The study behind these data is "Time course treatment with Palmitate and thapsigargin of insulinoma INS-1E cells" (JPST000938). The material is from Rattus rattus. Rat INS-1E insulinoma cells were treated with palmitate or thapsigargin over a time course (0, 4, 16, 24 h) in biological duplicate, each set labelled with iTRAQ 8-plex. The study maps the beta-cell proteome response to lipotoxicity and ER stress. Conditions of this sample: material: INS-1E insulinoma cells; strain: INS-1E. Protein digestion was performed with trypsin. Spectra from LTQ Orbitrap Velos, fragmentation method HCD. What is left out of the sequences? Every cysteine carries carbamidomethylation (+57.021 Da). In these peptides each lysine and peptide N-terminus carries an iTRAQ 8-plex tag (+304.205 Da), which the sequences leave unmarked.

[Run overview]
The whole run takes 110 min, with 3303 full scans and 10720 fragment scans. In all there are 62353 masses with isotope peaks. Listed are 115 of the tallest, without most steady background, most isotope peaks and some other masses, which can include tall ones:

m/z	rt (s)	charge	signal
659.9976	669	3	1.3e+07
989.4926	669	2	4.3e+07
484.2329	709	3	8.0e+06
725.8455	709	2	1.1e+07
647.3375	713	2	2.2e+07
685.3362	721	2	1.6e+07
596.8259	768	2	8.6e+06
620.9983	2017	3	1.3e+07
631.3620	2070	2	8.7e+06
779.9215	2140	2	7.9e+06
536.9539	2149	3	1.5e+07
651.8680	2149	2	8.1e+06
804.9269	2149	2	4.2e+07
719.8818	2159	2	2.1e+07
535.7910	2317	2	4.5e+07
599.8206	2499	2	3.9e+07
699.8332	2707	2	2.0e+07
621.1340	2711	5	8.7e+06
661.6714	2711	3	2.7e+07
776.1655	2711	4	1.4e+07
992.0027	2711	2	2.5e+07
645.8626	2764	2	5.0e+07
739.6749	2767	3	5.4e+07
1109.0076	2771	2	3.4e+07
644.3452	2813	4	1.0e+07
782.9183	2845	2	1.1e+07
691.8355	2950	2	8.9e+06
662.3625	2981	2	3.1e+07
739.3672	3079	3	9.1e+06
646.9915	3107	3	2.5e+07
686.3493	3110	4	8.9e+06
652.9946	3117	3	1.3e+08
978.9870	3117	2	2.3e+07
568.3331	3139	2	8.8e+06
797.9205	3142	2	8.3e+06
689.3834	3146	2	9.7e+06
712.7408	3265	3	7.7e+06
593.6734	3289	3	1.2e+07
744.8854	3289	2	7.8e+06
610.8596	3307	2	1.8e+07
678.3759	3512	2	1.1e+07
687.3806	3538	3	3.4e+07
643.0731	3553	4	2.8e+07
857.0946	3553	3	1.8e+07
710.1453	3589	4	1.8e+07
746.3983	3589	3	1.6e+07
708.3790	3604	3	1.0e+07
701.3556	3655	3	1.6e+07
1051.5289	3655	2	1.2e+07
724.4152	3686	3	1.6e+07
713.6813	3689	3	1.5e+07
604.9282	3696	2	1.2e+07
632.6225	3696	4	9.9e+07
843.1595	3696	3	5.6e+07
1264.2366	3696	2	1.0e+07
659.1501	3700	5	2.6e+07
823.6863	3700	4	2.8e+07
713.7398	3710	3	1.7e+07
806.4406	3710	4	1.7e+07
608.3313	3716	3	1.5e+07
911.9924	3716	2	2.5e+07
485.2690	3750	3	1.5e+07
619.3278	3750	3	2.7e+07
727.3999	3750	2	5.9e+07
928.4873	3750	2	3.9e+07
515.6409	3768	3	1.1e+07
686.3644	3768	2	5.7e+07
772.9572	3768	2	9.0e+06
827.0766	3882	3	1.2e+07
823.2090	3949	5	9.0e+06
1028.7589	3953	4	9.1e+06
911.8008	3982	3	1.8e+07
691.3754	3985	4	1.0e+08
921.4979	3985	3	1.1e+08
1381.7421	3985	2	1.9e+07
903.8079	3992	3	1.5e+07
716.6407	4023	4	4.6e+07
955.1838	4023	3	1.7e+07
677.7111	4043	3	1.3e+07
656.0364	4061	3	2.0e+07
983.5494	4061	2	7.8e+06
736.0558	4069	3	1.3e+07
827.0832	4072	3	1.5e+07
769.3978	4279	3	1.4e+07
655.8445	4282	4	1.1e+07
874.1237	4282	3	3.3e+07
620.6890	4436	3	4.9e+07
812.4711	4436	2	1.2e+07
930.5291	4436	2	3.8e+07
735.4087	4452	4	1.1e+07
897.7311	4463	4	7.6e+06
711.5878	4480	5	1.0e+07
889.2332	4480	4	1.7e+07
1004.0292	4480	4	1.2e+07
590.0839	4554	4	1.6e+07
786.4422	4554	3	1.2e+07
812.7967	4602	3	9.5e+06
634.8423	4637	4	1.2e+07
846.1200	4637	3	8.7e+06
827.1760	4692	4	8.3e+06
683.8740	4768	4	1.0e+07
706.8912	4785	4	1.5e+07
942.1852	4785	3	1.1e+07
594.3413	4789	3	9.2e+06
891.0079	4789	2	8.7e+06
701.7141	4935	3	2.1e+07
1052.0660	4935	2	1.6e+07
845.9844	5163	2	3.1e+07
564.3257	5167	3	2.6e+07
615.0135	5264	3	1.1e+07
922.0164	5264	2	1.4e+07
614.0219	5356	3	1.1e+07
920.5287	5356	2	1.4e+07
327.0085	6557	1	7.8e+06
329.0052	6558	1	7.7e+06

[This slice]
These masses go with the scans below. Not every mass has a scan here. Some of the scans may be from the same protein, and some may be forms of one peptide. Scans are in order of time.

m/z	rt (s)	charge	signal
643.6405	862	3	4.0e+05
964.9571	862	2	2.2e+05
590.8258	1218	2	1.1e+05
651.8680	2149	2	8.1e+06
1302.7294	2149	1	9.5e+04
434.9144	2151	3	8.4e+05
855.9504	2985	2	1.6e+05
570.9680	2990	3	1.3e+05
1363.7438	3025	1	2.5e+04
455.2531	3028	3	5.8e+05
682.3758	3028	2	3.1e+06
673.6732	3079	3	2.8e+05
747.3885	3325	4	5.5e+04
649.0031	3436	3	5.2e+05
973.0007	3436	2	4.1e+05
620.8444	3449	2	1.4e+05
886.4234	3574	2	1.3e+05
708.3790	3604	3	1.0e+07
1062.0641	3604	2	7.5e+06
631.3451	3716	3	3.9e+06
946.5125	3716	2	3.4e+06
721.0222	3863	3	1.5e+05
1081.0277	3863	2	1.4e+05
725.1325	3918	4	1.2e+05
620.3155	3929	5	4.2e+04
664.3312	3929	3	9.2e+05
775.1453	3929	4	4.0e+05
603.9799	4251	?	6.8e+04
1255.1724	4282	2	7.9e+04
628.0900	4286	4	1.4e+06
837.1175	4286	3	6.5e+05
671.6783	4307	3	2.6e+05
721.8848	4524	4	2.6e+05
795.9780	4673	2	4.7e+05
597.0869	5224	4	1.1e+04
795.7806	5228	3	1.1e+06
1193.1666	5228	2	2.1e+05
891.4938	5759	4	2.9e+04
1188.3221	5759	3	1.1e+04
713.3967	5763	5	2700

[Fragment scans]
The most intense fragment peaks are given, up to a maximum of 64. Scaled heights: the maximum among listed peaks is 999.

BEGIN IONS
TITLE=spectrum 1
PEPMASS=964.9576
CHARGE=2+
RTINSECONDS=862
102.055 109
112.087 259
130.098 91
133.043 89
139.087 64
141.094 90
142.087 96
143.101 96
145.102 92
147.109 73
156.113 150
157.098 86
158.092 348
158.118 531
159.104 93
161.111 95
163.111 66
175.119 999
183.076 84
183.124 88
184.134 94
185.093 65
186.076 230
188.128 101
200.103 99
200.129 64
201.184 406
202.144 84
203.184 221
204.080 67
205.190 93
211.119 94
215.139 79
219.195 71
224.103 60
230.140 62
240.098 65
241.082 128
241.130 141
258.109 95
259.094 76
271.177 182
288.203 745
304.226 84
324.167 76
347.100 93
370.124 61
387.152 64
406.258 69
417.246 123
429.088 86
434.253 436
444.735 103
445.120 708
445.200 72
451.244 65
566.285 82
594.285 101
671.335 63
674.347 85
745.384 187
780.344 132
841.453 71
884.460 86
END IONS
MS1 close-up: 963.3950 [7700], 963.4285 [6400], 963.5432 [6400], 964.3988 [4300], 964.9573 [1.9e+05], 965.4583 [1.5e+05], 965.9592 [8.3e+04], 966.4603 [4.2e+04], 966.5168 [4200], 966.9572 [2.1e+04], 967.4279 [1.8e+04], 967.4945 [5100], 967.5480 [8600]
Likeliest peptide: ECADM(+15.99)TRAQEELR
Confidence: almost certain, 99%
Interpreted peaks: 175.119: y_1, 288.203: y_2, 434.253: b_1, 158.092: y_1-NH3, 112.087: imm R-NH3, 745.384: y_6, 271.177: y_2-NH3, 780.344: b_4, 417.246: y_3, 102.055: imm E, 594.285: b_2, 347.100: int. CAD, 133.043: imm C(cam), 884.460: y_7-NH3, 674.347: y_5, 566.285: a_2, 406.258: a_1, 451.244: y_7++, 387.152: int. QEE

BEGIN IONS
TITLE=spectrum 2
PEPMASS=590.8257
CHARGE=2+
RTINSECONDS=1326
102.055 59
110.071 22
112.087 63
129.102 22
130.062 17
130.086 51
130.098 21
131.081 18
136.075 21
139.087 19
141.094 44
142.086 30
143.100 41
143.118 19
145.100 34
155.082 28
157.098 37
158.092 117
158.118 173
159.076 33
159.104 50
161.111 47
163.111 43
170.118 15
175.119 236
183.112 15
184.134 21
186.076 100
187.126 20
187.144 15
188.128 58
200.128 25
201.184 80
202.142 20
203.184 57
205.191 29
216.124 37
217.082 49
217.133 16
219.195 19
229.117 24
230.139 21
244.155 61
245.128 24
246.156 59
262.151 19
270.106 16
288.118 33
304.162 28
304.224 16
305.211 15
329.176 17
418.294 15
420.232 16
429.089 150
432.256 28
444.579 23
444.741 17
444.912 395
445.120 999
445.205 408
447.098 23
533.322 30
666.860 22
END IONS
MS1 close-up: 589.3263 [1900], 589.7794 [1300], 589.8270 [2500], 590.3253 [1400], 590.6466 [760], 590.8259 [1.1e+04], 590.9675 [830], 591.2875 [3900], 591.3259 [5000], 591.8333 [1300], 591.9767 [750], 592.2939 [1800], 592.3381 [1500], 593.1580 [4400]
Likeliest peptide: no peptide assigned

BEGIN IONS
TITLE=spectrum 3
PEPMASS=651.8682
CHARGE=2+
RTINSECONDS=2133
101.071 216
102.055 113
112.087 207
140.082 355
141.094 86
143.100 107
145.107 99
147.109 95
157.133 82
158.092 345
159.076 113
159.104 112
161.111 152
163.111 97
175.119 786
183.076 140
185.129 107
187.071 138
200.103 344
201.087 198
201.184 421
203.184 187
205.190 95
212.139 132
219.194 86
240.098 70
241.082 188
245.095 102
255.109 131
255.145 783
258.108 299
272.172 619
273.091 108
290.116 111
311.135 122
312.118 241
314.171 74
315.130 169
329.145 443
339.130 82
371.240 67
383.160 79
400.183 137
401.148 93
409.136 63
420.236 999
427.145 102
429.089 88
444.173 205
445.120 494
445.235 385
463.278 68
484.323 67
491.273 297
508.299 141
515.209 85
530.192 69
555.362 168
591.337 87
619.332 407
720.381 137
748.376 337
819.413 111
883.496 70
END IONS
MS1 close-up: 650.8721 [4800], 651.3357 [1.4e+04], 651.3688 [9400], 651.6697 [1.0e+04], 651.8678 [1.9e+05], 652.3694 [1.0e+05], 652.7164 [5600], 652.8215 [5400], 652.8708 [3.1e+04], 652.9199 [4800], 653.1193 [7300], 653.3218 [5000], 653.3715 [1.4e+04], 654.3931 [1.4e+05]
Likeliest peptide: DAQEALVPR
Confidence: almost certain, 99%
Interpreted peaks: 420.236: b_1, 175.119: y_1, 255.145: y_2-NH3, 272.172: y_2, 329.145: int. AQE, 619.332: b_3, 158.092: y_1-NH3, 748.376: b_4, 491.273: b_2, 101.071: imm Q, 112.087: imm R-NH3, 555.362: y_5, 720.381: a_4, 400.183: int. AQEA, 311.135: int. AQE-H2O, 102.055: imm E, 819.413: b_5, 591.337: a_3, 314.171: int. EAL, 883.496: y_8, 463.278: a_2, 371.240: y_3, 484.323: y_4

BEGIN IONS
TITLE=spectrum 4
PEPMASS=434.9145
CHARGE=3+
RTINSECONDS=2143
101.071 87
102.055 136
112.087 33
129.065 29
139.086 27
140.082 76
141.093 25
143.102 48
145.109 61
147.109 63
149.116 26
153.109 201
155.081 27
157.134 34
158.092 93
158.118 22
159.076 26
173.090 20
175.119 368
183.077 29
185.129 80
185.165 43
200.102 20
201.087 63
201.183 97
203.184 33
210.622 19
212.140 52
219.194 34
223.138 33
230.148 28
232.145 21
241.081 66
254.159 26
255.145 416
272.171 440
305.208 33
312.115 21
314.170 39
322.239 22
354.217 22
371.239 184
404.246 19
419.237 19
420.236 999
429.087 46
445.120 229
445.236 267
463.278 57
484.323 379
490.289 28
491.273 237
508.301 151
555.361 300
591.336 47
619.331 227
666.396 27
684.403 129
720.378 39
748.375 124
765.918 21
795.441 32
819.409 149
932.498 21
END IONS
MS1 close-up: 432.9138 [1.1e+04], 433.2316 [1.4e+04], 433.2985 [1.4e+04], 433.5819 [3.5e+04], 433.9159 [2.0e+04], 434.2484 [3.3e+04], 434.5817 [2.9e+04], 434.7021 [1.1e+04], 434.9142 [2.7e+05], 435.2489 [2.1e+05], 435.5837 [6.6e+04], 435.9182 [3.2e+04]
The same neutral mass as scan 3, in a different charge state and at about the same time. Recurring here: scan 3's b_3, b_4, b_5, y_1, y_2, y_3, y_4 and y_5.
Likeliest peptide: DAQEALVPR
Confidence: almost certain, 99%
Interpreted peaks: 420.236: b_1, 272.171: y_2, 255.145: y_2-NH3, 484.323: y_4, 175.119: y_1, 555.361: y_5, 491.273: b_2, 619.331: b_3, 371.239: y_3, 819.409: b_5, 102.055: imm E, 684.403: y_6, 748.375: b_4, 158.092: y_1-NH3, 101.071: imm Q, 185.129: int. AL, 201.087: int. EA, 463.278: a_2, 591.336: a_3, 720.378: a_4, 314.170: int. EAL, 157.134: int. AL-CO, 112.087: imm R-NH3, 305.208: tag ion, 795.441: y_7-NH3, 183.077: int. EA-H2O, 666.396: y_6-H2O, 254.159: y_2-H2O, 354.217: y_3-NH3, 932.498: b_6, 173.090: int. EA-CO, 200.102: int. AQ

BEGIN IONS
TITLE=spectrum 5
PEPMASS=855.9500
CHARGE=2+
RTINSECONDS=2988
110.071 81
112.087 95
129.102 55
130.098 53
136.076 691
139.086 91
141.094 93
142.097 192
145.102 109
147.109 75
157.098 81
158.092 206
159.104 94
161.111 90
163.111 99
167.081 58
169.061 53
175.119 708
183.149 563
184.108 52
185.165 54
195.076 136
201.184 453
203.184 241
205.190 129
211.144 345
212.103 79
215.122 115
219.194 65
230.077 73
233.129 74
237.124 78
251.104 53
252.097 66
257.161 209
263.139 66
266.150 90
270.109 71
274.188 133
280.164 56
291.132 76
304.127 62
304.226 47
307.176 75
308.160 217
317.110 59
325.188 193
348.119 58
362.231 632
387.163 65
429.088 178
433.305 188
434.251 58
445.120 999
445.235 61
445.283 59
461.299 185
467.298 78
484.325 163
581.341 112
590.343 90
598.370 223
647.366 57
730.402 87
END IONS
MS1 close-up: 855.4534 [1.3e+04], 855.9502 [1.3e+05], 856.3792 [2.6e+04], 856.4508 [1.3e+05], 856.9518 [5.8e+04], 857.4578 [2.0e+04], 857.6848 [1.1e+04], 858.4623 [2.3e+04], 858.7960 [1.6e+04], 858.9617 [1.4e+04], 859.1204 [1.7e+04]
Likeliest peptide: GVEGTYSDNPIVR
Confidence: almost certain, 99%
Interpreted peaks: 175.119: y_1, 136.076: imm Y, 362.231: b_1, 598.370: y_5, 257.161: y_2-NH3, 158.092: y_1-NH3, 325.188: int. NPI, 433.305: a_2, 461.299: b_2, 484.325: y_4, 274.188: y_2, 581.341: y_5-NH3, 112.087: imm R-NH3, 590.343: b_3, 730.402: b_5-H2O, 467.298: y_4-NH3, 317.110: int. SDN, 647.366: b_4

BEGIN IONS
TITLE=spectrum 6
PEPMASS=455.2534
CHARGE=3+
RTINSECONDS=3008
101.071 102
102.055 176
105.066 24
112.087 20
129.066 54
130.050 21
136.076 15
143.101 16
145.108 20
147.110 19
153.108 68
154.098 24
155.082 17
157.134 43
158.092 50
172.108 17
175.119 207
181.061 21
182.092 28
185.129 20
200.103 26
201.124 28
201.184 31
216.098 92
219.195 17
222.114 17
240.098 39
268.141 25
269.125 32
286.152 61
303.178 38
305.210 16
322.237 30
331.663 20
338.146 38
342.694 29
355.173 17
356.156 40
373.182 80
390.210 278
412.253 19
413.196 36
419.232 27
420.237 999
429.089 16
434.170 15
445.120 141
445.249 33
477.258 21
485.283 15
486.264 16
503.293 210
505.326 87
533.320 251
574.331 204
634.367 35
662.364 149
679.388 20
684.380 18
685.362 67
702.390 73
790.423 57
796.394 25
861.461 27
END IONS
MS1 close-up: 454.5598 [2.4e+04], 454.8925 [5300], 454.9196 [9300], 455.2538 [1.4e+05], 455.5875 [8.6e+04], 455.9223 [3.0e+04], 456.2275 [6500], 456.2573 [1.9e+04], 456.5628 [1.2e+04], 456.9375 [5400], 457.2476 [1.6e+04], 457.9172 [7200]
Likeliest peptide: DLEQAISQR
Confidence: almost certain, 99%
Interpreted peaks: 420.237: b_1, 390.210: y_3, 533.320: b_2, 503.293: y_4, 175.119: y_1, 574.331: y_5, 102.055: imm E, 662.364: b_3, 101.071: imm Q, 216.098: int. SQ, 505.326: a_2, 373.182: y_3-NH3, 702.390: y_6, 685.362: y_6-NH3, 286.152: y_2-NH3, 790.423: b_4, 158.092: y_1-NH3, 157.134: int. AI-CO, 303.178: y_2, 634.367: a_3, 342.694: y_6-H2O++, 201.124: int. IS, 861.461: b_5, 200.103: int. QA, 112.087: imm R-NH3, 185.129: int. AI, 684.380: y_6-H2O, 172.108: int. QA-CO, 486.264: y_4-NH3, 305.210: tag ion, 485.283: y_4-H2O

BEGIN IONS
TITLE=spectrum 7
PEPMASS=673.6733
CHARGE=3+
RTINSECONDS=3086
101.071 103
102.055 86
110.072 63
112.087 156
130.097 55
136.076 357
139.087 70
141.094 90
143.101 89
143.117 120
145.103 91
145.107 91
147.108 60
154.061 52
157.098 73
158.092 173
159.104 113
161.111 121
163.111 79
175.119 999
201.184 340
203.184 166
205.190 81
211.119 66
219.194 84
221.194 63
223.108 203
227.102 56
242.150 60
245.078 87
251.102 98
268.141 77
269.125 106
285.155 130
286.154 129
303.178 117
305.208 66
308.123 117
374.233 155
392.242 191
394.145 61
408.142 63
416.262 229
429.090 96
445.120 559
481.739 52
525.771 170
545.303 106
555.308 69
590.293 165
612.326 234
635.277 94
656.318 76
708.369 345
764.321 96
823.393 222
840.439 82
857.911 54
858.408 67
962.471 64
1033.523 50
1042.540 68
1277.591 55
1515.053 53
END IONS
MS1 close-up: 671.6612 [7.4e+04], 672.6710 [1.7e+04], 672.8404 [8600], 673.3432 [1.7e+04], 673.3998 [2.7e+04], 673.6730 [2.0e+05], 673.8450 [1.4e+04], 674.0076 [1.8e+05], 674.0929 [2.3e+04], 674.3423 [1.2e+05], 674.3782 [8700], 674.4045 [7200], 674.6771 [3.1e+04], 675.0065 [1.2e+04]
Likeliest peptide: SYGIDEARDYEIQR
Confidence: almost certain, 99%
Interpreted peaks: 175.119: y_1, 136.076: imm Y, 708.369: y_5, 612.326: b_3, 416.262: y_3, 823.393: y_6, 392.242: b_1, 158.092: y_1-NH3, 525.771: y_8++, 590.293: y_9++, 112.087: imm R-NH3, 286.154: y_2-NH3, 303.178: y_2, 545.303: y_4, 101.071: imm Q, 245.078: int. DE, 102.055: imm E, 840.439: b_5, 555.308: b_2, 305.208: tag ion, 962.471: y_7-NH3, 408.142: int. DYE, 242.150: int. IQ, 1277.591: y_10-NH3, 481.739: y_7-NH3++

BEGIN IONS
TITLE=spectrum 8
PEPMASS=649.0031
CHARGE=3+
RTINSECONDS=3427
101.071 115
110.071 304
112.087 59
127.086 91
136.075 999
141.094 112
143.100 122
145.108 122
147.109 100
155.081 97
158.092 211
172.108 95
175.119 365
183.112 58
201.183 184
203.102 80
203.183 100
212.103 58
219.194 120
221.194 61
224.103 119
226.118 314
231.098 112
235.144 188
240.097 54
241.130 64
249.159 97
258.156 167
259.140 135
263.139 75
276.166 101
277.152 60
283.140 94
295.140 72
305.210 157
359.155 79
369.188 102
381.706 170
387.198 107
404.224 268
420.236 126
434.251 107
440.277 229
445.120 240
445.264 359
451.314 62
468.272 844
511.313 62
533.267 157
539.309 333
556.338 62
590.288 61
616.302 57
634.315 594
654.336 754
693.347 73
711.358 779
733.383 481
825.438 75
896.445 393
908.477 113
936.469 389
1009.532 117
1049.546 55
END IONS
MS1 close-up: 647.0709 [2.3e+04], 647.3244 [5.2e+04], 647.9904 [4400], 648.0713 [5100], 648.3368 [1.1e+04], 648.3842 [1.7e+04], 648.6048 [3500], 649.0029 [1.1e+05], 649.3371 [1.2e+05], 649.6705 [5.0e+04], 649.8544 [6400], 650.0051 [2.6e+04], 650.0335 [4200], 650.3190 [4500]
Likeliest peptide: YADGPQLYVTEQTR
Confidence: almost certain, 99%
Interpreted peaks: 136.075: imm Y, 468.272: b_1, 711.358: b_4, 654.336: b_3, 634.315: y_5, 733.383: y_6, 896.445: y_7, 936.469: b_6, 175.119: y_1, 539.309: b_2, 226.118: int. PQ, 404.224: y_3, 440.277: a_1, 158.092: y_1-NH3, 235.144: int. YV-CO, 258.156: y_2-H2O, 305.210: tag ion, 533.267: y_4, 259.140: y_2-NH3, 1009.532: y_8, 101.071: imm Q, 908.477: a_6, 231.098: int. TE, 387.198: y_3-NH3, 276.166: y_2, 155.081: int. GP, 249.159: int. LY-CO, 283.140: int. GPQ, 127.086: int. GP-CO, 203.102: int. TE-CO, 359.155: int. TEQ, 263.139: int. YV, 693.347: b_4-H2O, 511.313: a_2, 277.152: int. LY, 112.087: imm R-NH3, 616.302: y_5-H2O, 1049.546: b_7

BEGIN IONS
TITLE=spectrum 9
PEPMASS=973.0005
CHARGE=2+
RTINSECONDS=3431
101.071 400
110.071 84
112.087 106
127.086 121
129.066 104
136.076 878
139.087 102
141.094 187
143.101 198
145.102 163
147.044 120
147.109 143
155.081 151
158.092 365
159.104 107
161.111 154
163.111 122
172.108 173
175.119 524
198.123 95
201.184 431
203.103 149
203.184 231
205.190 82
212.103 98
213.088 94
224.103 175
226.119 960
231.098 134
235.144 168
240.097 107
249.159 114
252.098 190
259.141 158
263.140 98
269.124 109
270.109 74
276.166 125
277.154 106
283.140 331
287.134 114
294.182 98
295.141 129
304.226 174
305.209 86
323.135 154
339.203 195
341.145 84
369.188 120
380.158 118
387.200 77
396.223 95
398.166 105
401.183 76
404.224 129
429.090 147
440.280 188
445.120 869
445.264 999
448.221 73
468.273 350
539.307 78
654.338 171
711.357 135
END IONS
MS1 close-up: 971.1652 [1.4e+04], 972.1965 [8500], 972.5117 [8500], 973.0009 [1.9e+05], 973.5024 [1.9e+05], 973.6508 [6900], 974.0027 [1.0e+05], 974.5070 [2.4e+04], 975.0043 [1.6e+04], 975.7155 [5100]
The same neutral mass as scan 8, at another charge and at about the same time. The peaks in common include that scan's b_1, b_2, b_3, b_4, y_1, y_2 and y_3.
Likeliest peptide: YADGPQLYVTEQTR
Confidence: almost certain, 99%
Interpreted peaks: 136.076: imm Y, 175.119: y_1, 101.071: imm Q, 158.092: y_1-NH3, 468.273: b_1, 283.140: int. GPQ, 339.203: int. PQL, 440.280: a_1, 654.338: b_3, 259.141: y_2-NH3, 711.357: b_4, 404.224: y_3, 276.166: y_2, 112.087: imm R-NH3, 398.166: int. DGPQ, 396.223: int. GPQL, 305.209: tag ion, 341.145: int. ADGP, 539.307: b_2, 387.200: y_3-NH3, 270.109: int. DGP

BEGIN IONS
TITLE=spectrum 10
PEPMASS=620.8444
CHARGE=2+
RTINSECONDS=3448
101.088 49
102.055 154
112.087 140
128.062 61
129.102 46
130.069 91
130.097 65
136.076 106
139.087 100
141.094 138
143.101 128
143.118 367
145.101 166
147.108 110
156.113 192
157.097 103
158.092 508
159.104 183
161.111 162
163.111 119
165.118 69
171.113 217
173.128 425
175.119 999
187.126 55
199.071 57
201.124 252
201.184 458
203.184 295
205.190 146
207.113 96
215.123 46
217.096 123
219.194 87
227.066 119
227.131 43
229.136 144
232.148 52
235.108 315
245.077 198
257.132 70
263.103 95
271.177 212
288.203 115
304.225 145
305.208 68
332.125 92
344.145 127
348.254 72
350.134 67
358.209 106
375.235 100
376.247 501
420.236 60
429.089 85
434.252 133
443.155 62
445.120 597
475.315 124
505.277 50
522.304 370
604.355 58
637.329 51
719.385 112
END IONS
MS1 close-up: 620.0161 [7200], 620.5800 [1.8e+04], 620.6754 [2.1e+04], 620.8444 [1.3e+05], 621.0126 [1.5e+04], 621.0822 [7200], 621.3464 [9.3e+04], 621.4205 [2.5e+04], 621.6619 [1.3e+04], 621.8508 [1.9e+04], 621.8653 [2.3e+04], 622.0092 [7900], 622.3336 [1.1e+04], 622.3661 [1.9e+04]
Likeliest peptide: AVEDFSLR
Confidence: almost certain, 99%
Interpreted peaks: 175.119: y_1, 158.092: y_1-NH3, 376.247: b_1, 522.304: y_4, 271.177: y_2-NH3, 102.055: imm E, 112.087: imm R-NH3, 344.145: int. VED, 475.315: b_2, 288.203: y_2, 719.385: b_4, 358.209: y_3-NH3, 375.235: y_3, 332.125: int. DFS-H2O, 348.254: a_1, 305.208: tag ion, 350.134: int. DFS, 604.355: b_3, 637.329: y_5, 505.277: y_4-NH3

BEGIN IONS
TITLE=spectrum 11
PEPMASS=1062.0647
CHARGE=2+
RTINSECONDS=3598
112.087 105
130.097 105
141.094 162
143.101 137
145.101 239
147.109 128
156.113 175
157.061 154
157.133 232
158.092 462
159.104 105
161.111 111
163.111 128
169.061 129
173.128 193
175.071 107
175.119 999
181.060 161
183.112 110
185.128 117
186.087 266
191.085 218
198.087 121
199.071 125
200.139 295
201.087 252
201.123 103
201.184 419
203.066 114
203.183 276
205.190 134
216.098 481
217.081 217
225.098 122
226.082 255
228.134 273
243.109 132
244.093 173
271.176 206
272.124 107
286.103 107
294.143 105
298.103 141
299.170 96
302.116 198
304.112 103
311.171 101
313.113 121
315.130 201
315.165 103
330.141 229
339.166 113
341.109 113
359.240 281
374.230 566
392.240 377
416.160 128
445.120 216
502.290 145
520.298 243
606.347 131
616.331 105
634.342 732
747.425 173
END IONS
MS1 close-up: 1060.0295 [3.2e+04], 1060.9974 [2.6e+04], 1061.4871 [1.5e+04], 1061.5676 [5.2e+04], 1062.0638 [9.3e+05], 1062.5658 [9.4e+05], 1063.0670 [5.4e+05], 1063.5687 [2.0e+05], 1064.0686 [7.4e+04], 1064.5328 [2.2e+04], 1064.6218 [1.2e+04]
Likeliest peptide: SQNIITDSSSLNAEAIR
Confidence: highly likely, 90%
Interpreted peaks: 175.119: y_1, 634.342: b_3, 158.092: y_1-NH3, 392.240: b_1, 359.240: y_3, 520.298: b_2, 271.176: y_2-NH3, 315.130: int. NAE, 747.425: b_4, 502.290: b_2-H2O, 606.347: a_3, 272.124: int. AEA, 286.103: int. TDS-H2O, 616.331: b_3-H2O, 112.087: imm R-NH3, 304.112: int. TDS, 315.165: int. SLN, 299.170: int. LNA

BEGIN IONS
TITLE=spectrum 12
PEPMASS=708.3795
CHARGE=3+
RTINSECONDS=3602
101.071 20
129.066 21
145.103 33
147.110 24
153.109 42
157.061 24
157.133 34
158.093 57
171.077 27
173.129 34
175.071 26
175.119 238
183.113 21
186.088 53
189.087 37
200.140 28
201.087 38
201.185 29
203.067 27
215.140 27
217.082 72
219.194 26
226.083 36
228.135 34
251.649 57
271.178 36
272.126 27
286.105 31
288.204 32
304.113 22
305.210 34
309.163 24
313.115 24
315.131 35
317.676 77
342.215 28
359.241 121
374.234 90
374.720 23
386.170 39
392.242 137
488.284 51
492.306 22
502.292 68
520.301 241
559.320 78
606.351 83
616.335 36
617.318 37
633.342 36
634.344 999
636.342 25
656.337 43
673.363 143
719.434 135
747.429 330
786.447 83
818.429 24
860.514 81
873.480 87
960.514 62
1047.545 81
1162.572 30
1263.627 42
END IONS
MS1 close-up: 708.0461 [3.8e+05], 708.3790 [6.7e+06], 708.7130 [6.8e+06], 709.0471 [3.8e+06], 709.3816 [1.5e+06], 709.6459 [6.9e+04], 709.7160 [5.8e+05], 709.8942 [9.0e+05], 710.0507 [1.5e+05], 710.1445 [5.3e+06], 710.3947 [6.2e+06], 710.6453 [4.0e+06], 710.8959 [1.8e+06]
The same neutral mass as scan 11, at another charge and at about the same time. The peaks in common include that scan's b_1, b_2, b_3, b_4, y_1 and y_3.
Likeliest peptide: SQNIITDSSSLNAEAIR
Confidence: almost certain, 99%
Interpreted peaks: 634.344: b_3, 747.429: b_4, 520.301: b_2, 175.119: y_1, 673.363: y_6, 392.242: b_1, 719.434: a_4, 359.241: y_3, 873.480: y_8, 606.351: a_3, 786.447: y_7, 1047.545: y_10, 860.514: b_5, 559.320: y_5, 217.082: int. TD, 502.292: b_2-H2O, 960.514: y_9, 158.093: y_1-NH3, 186.088: int. NA, 488.284: y_4, 656.337: y_6-NH3, 1263.627: y_12, 386.170: int. NAEA, 201.087: int. AE, 617.318: b_3-NH3, 189.087: int. TD-CO, 616.335: b_3-H2O, 271.178: y_2-NH3, 315.131: int. NAE, 305.210: tag ion, 228.135: int. NI, 288.204: y_2, 286.105: int. TDS-H2O, 1162.572: y_11, 200.140: int. NI-CO, 342.215: y_3-NH3, 215.140: int. IT, 272.126: int. AEA, 203.067: int. DS, 175.071: int. SS, 157.061: int. SS-H2O, 304.113: int. TDS, 492.306: a_2, 101.071: imm Q

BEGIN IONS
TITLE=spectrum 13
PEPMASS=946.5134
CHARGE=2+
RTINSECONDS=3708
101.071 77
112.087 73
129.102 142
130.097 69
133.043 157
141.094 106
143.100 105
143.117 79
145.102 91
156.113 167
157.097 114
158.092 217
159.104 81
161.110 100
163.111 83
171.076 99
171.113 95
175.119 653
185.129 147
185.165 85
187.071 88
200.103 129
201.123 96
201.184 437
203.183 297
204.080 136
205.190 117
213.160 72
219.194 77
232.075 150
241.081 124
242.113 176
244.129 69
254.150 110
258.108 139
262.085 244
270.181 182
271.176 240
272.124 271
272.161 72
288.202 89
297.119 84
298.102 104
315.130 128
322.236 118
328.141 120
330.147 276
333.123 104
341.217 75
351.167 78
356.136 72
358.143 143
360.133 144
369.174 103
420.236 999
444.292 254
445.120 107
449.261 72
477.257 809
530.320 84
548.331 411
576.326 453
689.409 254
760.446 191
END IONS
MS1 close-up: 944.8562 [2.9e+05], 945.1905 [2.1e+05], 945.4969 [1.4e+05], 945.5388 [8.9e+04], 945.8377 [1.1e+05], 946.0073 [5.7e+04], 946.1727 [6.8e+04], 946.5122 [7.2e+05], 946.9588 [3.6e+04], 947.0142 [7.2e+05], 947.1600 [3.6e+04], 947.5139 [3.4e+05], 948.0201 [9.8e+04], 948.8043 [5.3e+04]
Likeliest peptide: DGVLAVTCAQEGVIR
Confidence: almost certain, 99%
Interpreted peaks: 420.236: b_1, 477.257: b_2, 175.119: y_1, 576.326: b_3, 548.331: a_3, 444.292: y_4, 689.409: b_4, 262.085: int. TC, 271.176: y_2-NH3, 158.092: y_1-NH3, 760.446: b_5, 270.181: int. GVL, 133.043: imm C(cam), 232.075: int. CA, 185.129: int. LA, 360.133: int. CAQ, 129.102: int. GV-CO, 258.108: int. QE, 204.080: int. CA-CO, 200.103: int. AQ, 315.130: int. QEG, 157.097: int. GV, 254.150: int. AVT-H2O, 333.123: int. TCA, 201.123: int. VT, 171.113: int. AV, 288.202: y_2, 187.071: int. EG, 185.165: int. VL-CO, 297.119: int. QEG-H2O, 143.117: int. AV-CO, 101.071: imm Q, 341.217: int. GVLA, 112.087: imm R-NH3, 272.161: int. AVT, 449.261: a_2, 213.160: int. VL

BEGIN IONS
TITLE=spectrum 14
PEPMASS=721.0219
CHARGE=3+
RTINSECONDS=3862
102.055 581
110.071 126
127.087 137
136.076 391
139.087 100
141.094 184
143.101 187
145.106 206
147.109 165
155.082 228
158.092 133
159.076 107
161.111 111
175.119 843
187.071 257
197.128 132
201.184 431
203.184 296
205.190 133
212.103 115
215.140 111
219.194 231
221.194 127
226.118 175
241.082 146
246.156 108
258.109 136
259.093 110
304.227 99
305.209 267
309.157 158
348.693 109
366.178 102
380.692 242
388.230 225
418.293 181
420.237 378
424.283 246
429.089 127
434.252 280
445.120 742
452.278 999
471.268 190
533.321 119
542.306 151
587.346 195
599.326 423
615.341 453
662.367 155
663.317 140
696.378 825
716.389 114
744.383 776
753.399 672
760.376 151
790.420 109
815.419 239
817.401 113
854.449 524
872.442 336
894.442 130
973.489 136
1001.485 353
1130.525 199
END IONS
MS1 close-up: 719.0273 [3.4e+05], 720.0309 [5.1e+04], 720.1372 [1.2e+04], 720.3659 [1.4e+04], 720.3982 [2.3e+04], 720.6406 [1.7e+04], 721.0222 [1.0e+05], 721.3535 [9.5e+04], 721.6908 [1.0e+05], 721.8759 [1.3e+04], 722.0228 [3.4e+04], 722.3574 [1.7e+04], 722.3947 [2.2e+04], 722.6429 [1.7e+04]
Likeliest peptide: FYEAGEELTGPGAM(+15.99)AAAR
Confidence: almost certain, 99%
Interpreted peaks: 452.278: b_1, 175.119: y_1, 696.378: y_8-CH4SO, 744.383: b_3, 753.399: y_9-CH4SO, 102.055: imm E, 854.449: y_10-CH4SO, 615.341: b_2, 599.326: y_7-CH4SO, 136.076: imm Y, 1001.485: b_6, 872.442: b_5, 305.209: tag ion, 187.071: int. GE, 424.283: a_1, 380.692: y_8++, 815.419: b_4, 155.082: int. GP, 388.230: y_4, 1130.525: b_7, 587.346: a_2, 471.268: y_5-CH4SO, 226.118: int. PGA, 760.376: y_8, 542.306: y_6-CH4SO, 241.082: int. EE-H2O, 663.317: y_7, 127.087: int. GP-CO, 258.109: int. EAG, 973.489: a_6, 158.092: y_1-NH3, 197.128: int. LT-H2O, 212.103: int. GPG, 716.389: a_3, 817.401: y_9, 215.140: int. LT, 259.093: int. EE, 348.693: y_8-CH4SO++, 246.156: y_2, 159.076: int. TG

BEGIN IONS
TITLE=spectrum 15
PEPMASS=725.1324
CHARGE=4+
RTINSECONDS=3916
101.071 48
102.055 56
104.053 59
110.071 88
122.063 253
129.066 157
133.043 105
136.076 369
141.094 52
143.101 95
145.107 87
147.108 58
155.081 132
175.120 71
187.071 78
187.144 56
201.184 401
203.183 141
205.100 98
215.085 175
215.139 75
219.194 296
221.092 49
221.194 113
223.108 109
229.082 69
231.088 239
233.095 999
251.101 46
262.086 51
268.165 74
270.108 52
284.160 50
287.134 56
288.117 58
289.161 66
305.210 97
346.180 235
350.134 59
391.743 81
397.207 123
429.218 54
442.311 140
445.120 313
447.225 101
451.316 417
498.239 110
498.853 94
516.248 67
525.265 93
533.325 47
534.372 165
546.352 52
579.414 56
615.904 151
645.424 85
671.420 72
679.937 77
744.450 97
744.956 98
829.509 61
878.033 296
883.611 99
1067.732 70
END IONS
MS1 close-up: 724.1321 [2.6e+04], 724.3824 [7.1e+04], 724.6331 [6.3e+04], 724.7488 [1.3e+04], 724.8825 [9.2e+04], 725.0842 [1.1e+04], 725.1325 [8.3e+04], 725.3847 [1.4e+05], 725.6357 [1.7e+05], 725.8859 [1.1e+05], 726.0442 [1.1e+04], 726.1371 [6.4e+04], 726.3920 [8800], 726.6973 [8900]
Likeliest peptide: no confident match

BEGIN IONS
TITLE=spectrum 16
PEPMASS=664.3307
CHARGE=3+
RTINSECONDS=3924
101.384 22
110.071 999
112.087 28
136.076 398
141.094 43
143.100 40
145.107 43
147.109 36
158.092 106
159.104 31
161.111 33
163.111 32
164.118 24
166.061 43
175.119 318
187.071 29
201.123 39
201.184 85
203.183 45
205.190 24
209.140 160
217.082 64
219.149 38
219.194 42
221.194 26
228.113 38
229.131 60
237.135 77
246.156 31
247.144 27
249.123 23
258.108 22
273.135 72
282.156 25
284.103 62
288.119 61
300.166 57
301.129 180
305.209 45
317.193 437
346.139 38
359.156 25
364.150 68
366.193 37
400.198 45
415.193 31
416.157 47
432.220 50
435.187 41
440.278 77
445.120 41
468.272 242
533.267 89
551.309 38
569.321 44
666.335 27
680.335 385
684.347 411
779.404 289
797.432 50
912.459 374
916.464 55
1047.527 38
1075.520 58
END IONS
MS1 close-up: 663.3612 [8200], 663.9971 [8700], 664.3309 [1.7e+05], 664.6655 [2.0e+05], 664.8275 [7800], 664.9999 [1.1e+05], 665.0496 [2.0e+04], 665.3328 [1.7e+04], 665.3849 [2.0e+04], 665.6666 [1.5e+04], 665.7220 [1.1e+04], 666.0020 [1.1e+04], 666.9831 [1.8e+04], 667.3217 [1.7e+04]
Likeliest peptide: YTDIDYHVFTDAAR
Confidence: almost certain, 99%
Interpreted peaks: 110.071: imm H, 317.193: y_3, 684.347: b_3, 136.076: imm Y, 680.335: y_6, 912.459: b_5, 175.119: y_1, 779.404: y_7, 468.272: b_1, 301.129: int. YH, 209.140: int. HV-CO, 158.092: y_1-NH3, 533.267: y_5, 440.278: a_1, 237.135: int. HV, 273.135: int. YH-CO, 364.150: int. FTD, 217.082: int. TD, 288.119: int. TDA, 229.131: y_2-NH3, 1075.520: b_6, 300.166: y_3-NH3, 916.464: y_8, 797.432: b_4, 432.220: y_4, 416.157: int. DYH, 305.209: tag ion, 400.198: int. YHV, 569.321: b_2, 435.187: int. FTDA, 551.309: b_2-H2O, 1047.527: a_6, 219.149: int. VF-CO, 346.139: int. FTD-H2O, 246.156: y_2, 415.193: y_4-NH3, 187.071: int. DA, 112.087: imm R-NH3, 666.335: b_3-H2O, 247.144: int. VF, 359.156: int. TDAA, 249.123: int. FT, 258.108: int. DAA

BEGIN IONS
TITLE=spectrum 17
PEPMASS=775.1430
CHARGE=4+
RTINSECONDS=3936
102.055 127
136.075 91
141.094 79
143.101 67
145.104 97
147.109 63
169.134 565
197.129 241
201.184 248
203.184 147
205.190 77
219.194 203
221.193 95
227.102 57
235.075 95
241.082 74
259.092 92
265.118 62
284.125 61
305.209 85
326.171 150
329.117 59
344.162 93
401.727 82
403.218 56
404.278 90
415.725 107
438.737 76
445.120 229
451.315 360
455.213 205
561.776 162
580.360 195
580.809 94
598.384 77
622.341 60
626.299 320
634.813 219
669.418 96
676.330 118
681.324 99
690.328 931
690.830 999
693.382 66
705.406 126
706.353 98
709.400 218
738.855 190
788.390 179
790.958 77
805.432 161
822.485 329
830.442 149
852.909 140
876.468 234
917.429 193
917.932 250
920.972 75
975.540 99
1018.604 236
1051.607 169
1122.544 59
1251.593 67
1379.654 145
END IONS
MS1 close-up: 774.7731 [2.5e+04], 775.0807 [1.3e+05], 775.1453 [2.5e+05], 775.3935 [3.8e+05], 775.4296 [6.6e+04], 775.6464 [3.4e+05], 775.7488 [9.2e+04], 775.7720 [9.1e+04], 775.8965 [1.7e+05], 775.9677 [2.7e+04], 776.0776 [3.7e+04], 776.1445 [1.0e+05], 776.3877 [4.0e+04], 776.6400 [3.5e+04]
Likeliest peptide: VW(+31.99)AHYEEQPVEEVM(+15.99)PVLEEK
Confidence: highly likely, 90%
Interpreted peaks: 690.830: b_8++ isotope, 690.328: b_8++, 169.134: int. PV-CO, 451.315: y_1, 822.485: y_4, 626.299: b_7++, 917.932: b_12++ isotope, 197.129: int. PV, 1018.604: y_6, 709.400: y_3, 455.213: int. PVEE, 580.360: y_2, 917.429: b_12++, 738.855: b_9++, 788.390: b_10++, 561.776: b_6++, 326.171: int. PVE, 830.442: b_4, 1379.654: b_8, 852.909: b_11++, 102.055: imm E, 415.725: b_4++, 681.324: b_8-H2O++, 344.162: int. VM(+15.99)P, 259.092: int. EE, 136.075: imm Y, 404.278: b_1, 305.209: tag ion, 241.082: int. EE-H2O, 1251.593: b_7, 693.382: b_3, 622.341: b_2, 1122.544: b_6

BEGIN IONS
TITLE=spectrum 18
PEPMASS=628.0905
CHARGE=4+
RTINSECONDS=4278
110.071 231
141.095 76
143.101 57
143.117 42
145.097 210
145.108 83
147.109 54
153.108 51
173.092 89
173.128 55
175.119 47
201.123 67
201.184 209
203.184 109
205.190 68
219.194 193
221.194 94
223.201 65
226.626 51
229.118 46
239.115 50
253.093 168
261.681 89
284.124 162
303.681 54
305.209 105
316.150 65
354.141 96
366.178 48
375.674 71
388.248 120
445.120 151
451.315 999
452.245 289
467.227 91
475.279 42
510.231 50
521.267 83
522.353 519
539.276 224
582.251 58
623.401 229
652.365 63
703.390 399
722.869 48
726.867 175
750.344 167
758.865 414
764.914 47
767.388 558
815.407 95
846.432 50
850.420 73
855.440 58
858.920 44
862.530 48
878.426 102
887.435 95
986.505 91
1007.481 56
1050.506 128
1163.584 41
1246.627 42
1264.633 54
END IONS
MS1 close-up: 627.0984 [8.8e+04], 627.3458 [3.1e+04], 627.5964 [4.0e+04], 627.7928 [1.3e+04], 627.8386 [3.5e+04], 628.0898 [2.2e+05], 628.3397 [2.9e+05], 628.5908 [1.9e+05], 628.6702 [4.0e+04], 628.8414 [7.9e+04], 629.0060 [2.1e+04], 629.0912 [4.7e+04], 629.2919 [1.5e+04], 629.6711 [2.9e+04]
Likeliest peptide: M(+15.99)SLDPADLTHDISGLTAK
Confidence: almost certain, 99%
Interpreted peaks: 451.315: y_1, 767.388: b_4, 522.353: y_2, 758.865: b_11++, 703.390: b_4-CH4SO, 452.245: b_1, 110.071: imm H, 623.401: y_3, 539.276: b_2, 145.097: int. TA-CO, 253.093: int. HD, 284.124: int. DPA, 1050.506: b_7, 388.248: y_5-H2O++, 305.209: tag ion, 878.426: b_14-H2O++, 354.141: int. THD, 887.435: b_14++, 815.407: b_12++, 986.505: b_7-CH4SO, 467.227: int. DLTH, 173.092: int. TA, 261.681: y_2++, 521.267: b_2-H2O, 201.123: int. SL, 316.150: int. SLD, 652.365: b_3, 173.128: int. SL-CO, 1264.633: b_9, 239.115: int. TH, 846.432: b_5-H2O, 366.178: int. HDI, 862.530: y_6-H2O, 229.118: int. LD, 858.920: b_13++, 1246.627: b_9-H2O, 475.279: b_2-CH4SO, 1163.584: b_8

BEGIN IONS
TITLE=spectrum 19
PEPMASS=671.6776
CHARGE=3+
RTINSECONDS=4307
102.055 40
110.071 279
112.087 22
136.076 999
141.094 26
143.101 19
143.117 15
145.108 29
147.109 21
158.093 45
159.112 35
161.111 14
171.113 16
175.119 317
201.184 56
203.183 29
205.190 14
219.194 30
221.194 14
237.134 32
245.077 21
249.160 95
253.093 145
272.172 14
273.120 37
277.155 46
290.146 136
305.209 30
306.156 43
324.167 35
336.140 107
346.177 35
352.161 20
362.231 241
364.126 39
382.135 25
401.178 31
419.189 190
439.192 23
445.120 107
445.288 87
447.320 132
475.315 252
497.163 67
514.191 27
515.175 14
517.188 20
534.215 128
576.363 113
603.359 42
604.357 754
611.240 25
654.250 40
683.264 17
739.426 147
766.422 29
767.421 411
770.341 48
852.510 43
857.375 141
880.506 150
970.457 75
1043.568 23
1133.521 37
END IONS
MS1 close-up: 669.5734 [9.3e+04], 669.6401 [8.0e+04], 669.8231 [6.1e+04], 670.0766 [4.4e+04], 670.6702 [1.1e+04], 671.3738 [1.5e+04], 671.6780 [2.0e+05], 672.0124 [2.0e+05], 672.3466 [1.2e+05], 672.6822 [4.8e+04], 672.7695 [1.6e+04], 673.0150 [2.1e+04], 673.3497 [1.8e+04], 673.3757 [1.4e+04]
Likeliest peptide: GLEYLYLSVHDEDR
Confidence: almost certain, 99%
Interpreted peaks: 136.076: imm Y, 604.357: b_3, 767.421: b_4, 175.119: y_1, 110.071: imm H, 475.315: b_2, 362.231: b_1, 419.189: y_3, 880.506: b_5, 739.426: a_4, 253.093: int. HD, 857.375: y_7, 290.146: y_2, 447.320: a_2, 534.215: y_4, 576.363: a_3, 336.140: y_5++, 249.160: int. YL-CO, 970.457: y_8, 497.163: int. HDED, 770.341: y_6, 277.155: int. YL, 158.093: y_1-NH3, 306.156: int. SVH-H2O, 852.510: a_5, 654.250: y_5-NH3, 102.055: imm E, 364.126: int. HDE-H2O, 1133.521: y_9, 273.120: y_2-NH3, 324.167: int. SVH, 237.134: int. VH, 401.178: y_3-H2O, 305.209: tag ion, 382.135: int. HDE, 439.192: int. SVHD, 1043.568: b_6, 112.087: imm R-NH3, 245.077: int. DE, 352.161: int. VHD, 517.188: y_4-NH3

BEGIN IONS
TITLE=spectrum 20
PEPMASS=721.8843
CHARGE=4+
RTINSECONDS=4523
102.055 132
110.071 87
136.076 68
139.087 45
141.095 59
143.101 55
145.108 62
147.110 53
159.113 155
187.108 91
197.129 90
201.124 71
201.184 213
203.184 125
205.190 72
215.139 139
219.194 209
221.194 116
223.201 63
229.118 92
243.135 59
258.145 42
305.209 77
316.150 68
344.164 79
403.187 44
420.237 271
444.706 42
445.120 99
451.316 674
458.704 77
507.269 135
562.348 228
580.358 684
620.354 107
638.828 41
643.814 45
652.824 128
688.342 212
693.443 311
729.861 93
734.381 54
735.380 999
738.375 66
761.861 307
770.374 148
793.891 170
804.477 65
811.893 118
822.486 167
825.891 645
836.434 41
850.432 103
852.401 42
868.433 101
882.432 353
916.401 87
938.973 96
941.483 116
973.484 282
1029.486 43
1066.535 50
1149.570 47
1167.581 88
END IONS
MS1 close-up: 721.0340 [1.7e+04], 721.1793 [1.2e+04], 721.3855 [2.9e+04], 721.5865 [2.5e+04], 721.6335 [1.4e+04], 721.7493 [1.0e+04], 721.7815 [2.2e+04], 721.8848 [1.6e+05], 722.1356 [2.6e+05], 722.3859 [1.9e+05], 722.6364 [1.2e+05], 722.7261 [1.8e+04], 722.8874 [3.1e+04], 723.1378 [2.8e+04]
Likeliest peptide: DSLDPSFTHAM(+15.99)QLLSVEIEK
Confidence: almost certain, 99%
Interpreted peaks: 735.380: b_4, 580.358: y_2, 451.316: y_1, 825.891: b_12++, 882.432: b_13++, 693.443: y_3, 761.861: b_11++, 973.484: b_15-H2O++, 420.237: b_1, 562.348: y_2-H2O, 688.342: b_10++, 822.486: y_4, 159.113: int. SV-CO, 215.139: int. EI-CO, 507.269: b_2, 102.055: imm E, 652.824: b_9++, 620.354: b_3, 938.973: b_14++, 229.118: int. LD, 187.108: int. SV, 1167.581: b_8, 110.071: imm H, 305.209: tag ion, 201.124: int. SL, 316.150: int. SLD, 804.477: y_4-H2O, 243.135: int. EI, 1066.535: b_7, 1149.570: b_8-H2O, 643.814: b_9-H2O++

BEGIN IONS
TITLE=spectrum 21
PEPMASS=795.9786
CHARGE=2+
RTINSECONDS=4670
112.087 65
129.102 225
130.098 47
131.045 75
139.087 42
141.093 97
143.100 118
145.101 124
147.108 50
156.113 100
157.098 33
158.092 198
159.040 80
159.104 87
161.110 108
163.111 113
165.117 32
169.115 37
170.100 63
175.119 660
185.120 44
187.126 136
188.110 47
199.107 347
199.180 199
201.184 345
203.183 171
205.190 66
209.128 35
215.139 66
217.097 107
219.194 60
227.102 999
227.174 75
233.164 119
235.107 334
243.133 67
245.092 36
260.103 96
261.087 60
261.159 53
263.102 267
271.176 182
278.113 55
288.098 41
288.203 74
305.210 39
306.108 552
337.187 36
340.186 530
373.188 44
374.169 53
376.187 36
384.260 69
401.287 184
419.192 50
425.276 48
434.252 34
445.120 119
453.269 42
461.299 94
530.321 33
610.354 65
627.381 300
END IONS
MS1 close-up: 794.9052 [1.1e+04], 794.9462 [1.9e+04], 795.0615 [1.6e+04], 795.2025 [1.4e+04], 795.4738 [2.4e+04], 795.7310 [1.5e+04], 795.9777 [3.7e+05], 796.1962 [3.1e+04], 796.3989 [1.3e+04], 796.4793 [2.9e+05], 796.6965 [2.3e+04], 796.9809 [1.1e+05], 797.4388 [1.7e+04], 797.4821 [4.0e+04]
Likeliest peptide: none found

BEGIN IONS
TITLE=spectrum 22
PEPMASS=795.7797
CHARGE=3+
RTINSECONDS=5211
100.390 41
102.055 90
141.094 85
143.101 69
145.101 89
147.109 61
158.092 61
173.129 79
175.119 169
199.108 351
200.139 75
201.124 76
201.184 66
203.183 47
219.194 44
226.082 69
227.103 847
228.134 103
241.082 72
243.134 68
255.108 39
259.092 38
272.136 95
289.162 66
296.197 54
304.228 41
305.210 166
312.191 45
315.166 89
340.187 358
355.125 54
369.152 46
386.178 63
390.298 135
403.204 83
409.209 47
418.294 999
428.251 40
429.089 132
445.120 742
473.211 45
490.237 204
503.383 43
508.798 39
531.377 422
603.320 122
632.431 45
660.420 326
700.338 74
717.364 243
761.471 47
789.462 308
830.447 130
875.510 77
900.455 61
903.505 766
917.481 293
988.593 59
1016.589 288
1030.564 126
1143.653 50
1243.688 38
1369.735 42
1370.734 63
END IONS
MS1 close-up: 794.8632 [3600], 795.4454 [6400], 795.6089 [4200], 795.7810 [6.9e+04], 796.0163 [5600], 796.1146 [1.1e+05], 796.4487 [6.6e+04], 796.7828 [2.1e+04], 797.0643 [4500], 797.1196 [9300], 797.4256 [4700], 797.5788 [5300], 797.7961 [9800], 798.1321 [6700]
Likeliest peptide: IIEENIPELLSLNLSNNR
Confidence: almost certain, 99%
Interpreted peaks: 418.294: b_1, 227.103: int. PE, 903.505: b_5, 531.377: b_2, 340.187: int. IPE, 199.108: int. PE-CO, 660.420: b_3, 789.462: b_4, 917.481: y_8, 1016.589: b_6, 717.364: y_6, 490.237: y_4, 175.119: y_1, 305.210: tag ion, 390.298: a_1, 830.447: y_7, 1030.564: y_9, 603.320: y_5, 228.134: int. NI, 272.136: y_2-NH3, 102.055: imm E, 315.166: int. SLN, 403.204: y_3, 173.129: int. LS-CO, 875.510: a_5, 201.124: int. LS, 200.139: int. NI-CO, 700.338: y_6-NH3, 241.082: int. EE-H2O, 243.134: int. IE, 289.162: y_2, 1370.734: y_12 isotope, 386.178: y_3-NH3, 158.092: y_1-NH3, 900.455: y_8-NH3, 988.593: a_6, 1143.653: y_10, 761.471: a_4, 632.431: a_3, 473.211: y_4-NH3, 503.383: a_2, 1369.735: y_12, 428.251: int. LSLN, 259.092: int. EE

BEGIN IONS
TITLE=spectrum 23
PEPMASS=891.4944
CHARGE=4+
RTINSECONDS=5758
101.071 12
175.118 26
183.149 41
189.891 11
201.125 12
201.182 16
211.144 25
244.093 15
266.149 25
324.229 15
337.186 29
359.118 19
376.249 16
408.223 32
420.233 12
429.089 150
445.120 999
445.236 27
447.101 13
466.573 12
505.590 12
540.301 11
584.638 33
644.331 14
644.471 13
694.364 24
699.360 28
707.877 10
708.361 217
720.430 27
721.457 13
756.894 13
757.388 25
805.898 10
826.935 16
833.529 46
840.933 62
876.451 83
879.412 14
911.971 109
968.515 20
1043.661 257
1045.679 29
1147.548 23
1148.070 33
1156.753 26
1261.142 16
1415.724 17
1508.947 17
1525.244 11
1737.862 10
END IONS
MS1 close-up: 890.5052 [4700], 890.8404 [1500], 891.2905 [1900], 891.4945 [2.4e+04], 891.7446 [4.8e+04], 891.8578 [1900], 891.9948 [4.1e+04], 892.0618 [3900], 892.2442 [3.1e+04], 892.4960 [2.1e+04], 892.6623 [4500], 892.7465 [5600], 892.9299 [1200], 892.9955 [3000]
Likeliest peptide: AQEARPEGGSQPPAAAIGADDLLPILSFVVLR
Confidence: highly likely, 90%
Interpreted peaks: 1043.661: y_9, 708.361: b_11++, 911.971: b_16++, 876.451: b_15++, 840.933: b_14++, 833.529: y_7, 408.223: int. PPAAA, 337.186: int. PPAA, 699.360: b_11-H2O++, 720.430: y_6, 1156.753: y_10, 175.118: y_1, 266.149: int. PPA, 1147.548: b_21++, 968.515: b_17++, 359.118: int. GADD, 1415.724: b_11, 376.249: b_1, 244.093: int. EGG, 324.229: int. LLP, 644.331: b_10++, 756.894: b_12++, 101.071: imm Q

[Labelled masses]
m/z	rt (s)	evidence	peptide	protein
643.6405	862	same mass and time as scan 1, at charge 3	ECADM(+15.99)TRAQEELR	Tceal6
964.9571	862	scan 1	ECADM(+15.99)TRAQEELR	Tceal6
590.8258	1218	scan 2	unknown	-
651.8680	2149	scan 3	DAQEALVPR	Tceal6
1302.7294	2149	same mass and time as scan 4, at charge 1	DAQEALVPR	Tceal6
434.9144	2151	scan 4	DAQEALVPR	Tceal6
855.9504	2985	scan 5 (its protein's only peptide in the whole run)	GVEGTYSDNPIVR	Gnptab (rests on one peptide)
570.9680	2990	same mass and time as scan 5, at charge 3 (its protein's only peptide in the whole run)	GVEGTYSDNPIVR	Gnptab (rests on one peptide)
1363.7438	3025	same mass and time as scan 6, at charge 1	DLEQAISQR	Rela
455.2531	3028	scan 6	DLEQAISQR	Rela
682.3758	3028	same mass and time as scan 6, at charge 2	DLEQAISQR	Rela
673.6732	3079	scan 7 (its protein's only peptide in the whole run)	SYGIDEARDYEIQR	Ptk2 (rests on one peptide)
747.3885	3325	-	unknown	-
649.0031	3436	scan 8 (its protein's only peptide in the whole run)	YADGPQLYVTEQTR	Elmo2 (rests on one peptide)
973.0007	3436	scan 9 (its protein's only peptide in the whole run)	YADGPQLYVTEQTR	Elmo2 (rests on one peptide)
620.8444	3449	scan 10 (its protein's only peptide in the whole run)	AVEDFSLR	Birc2 (rests on one peptide)
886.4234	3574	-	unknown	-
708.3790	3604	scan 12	SQNIITDSSSLNAEAIR	Sptbn1
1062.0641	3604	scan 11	SQNIITDSSSLNAEAIR	Sptbn1
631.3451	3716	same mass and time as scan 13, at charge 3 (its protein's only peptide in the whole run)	DGVLAVTCAQEGVIR	Acot8 (rests on one peptide)
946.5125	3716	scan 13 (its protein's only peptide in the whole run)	DGVLAVTCAQEGVIR	Acot8 (rests on one peptide)
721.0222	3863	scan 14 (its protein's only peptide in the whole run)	FYEAGEELTGPGAM(+15.99)AAAR	Fbrs (rests on one peptide)
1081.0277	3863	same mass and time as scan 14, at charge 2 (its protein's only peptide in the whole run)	FYEAGEELTGPGAM(+15.99)AAAR	Fbrs (rests on one peptide)
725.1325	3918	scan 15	unknown	-
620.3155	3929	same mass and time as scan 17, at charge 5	VW(+31.99)AHYEEQPVEEVM(+15.99)PVLEEK	Snd1
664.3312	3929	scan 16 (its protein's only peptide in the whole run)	YTDIDYHVFTDAAR	Pigm (rests on one peptide)
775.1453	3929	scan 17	VW(+31.99)AHYEEQPVEEVM(+15.99)PVLEEK	Snd1
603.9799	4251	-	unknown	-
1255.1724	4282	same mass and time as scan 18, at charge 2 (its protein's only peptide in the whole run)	M(+15.99)SLDPADLTHDISGLTAK	Nenf (rests on one peptide)
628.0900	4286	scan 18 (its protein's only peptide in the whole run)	M(+15.99)SLDPADLTHDISGLTAK	Nenf (rests on one peptide)
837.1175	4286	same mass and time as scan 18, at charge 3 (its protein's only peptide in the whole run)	M(+15.99)SLDPADLTHDISGLTAK	Nenf (rests on one peptide)
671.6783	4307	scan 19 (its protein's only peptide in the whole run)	GLEYLYLSVHDEDR	Dync1li2 (rests on one peptide)
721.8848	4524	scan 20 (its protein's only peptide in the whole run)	DSLDPSFTHAM(+15.99)QLLSVEIEK	Khdrbs1 (rests on one peptide)
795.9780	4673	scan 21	unknown	-
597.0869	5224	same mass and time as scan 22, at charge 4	IIEENIPELLSLNLSNNR	Nxf1
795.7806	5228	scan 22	IIEENIPELLSLNLSNNR	Nxf1
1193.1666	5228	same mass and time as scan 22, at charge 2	IIEENIPELLSLNLSNNR	Nxf1
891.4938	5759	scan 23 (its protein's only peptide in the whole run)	AQEARPEGGSQPPAAAIGADDLLPILSFVVLR	Vps9d1 (rests on one peptide)
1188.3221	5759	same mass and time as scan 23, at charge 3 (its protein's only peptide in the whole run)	AQEARPEGGSQPPAAAIGADDLLPILSFVVLR	Vps9d1 (rests on one peptide)
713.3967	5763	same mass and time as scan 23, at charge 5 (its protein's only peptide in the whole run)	AQEARPEGGSQPPAAAIGADDLLPILSFVVLR	Vps9d1 (rests on one peptide)

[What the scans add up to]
- Scans 1, 3 and 4: 2 peptides of Transcription elongation factor A like 3 (Tceal6, M0RBL8, Rattus norvegicus). These scans cover residues 140-152 and 166-174 of its 199 residues.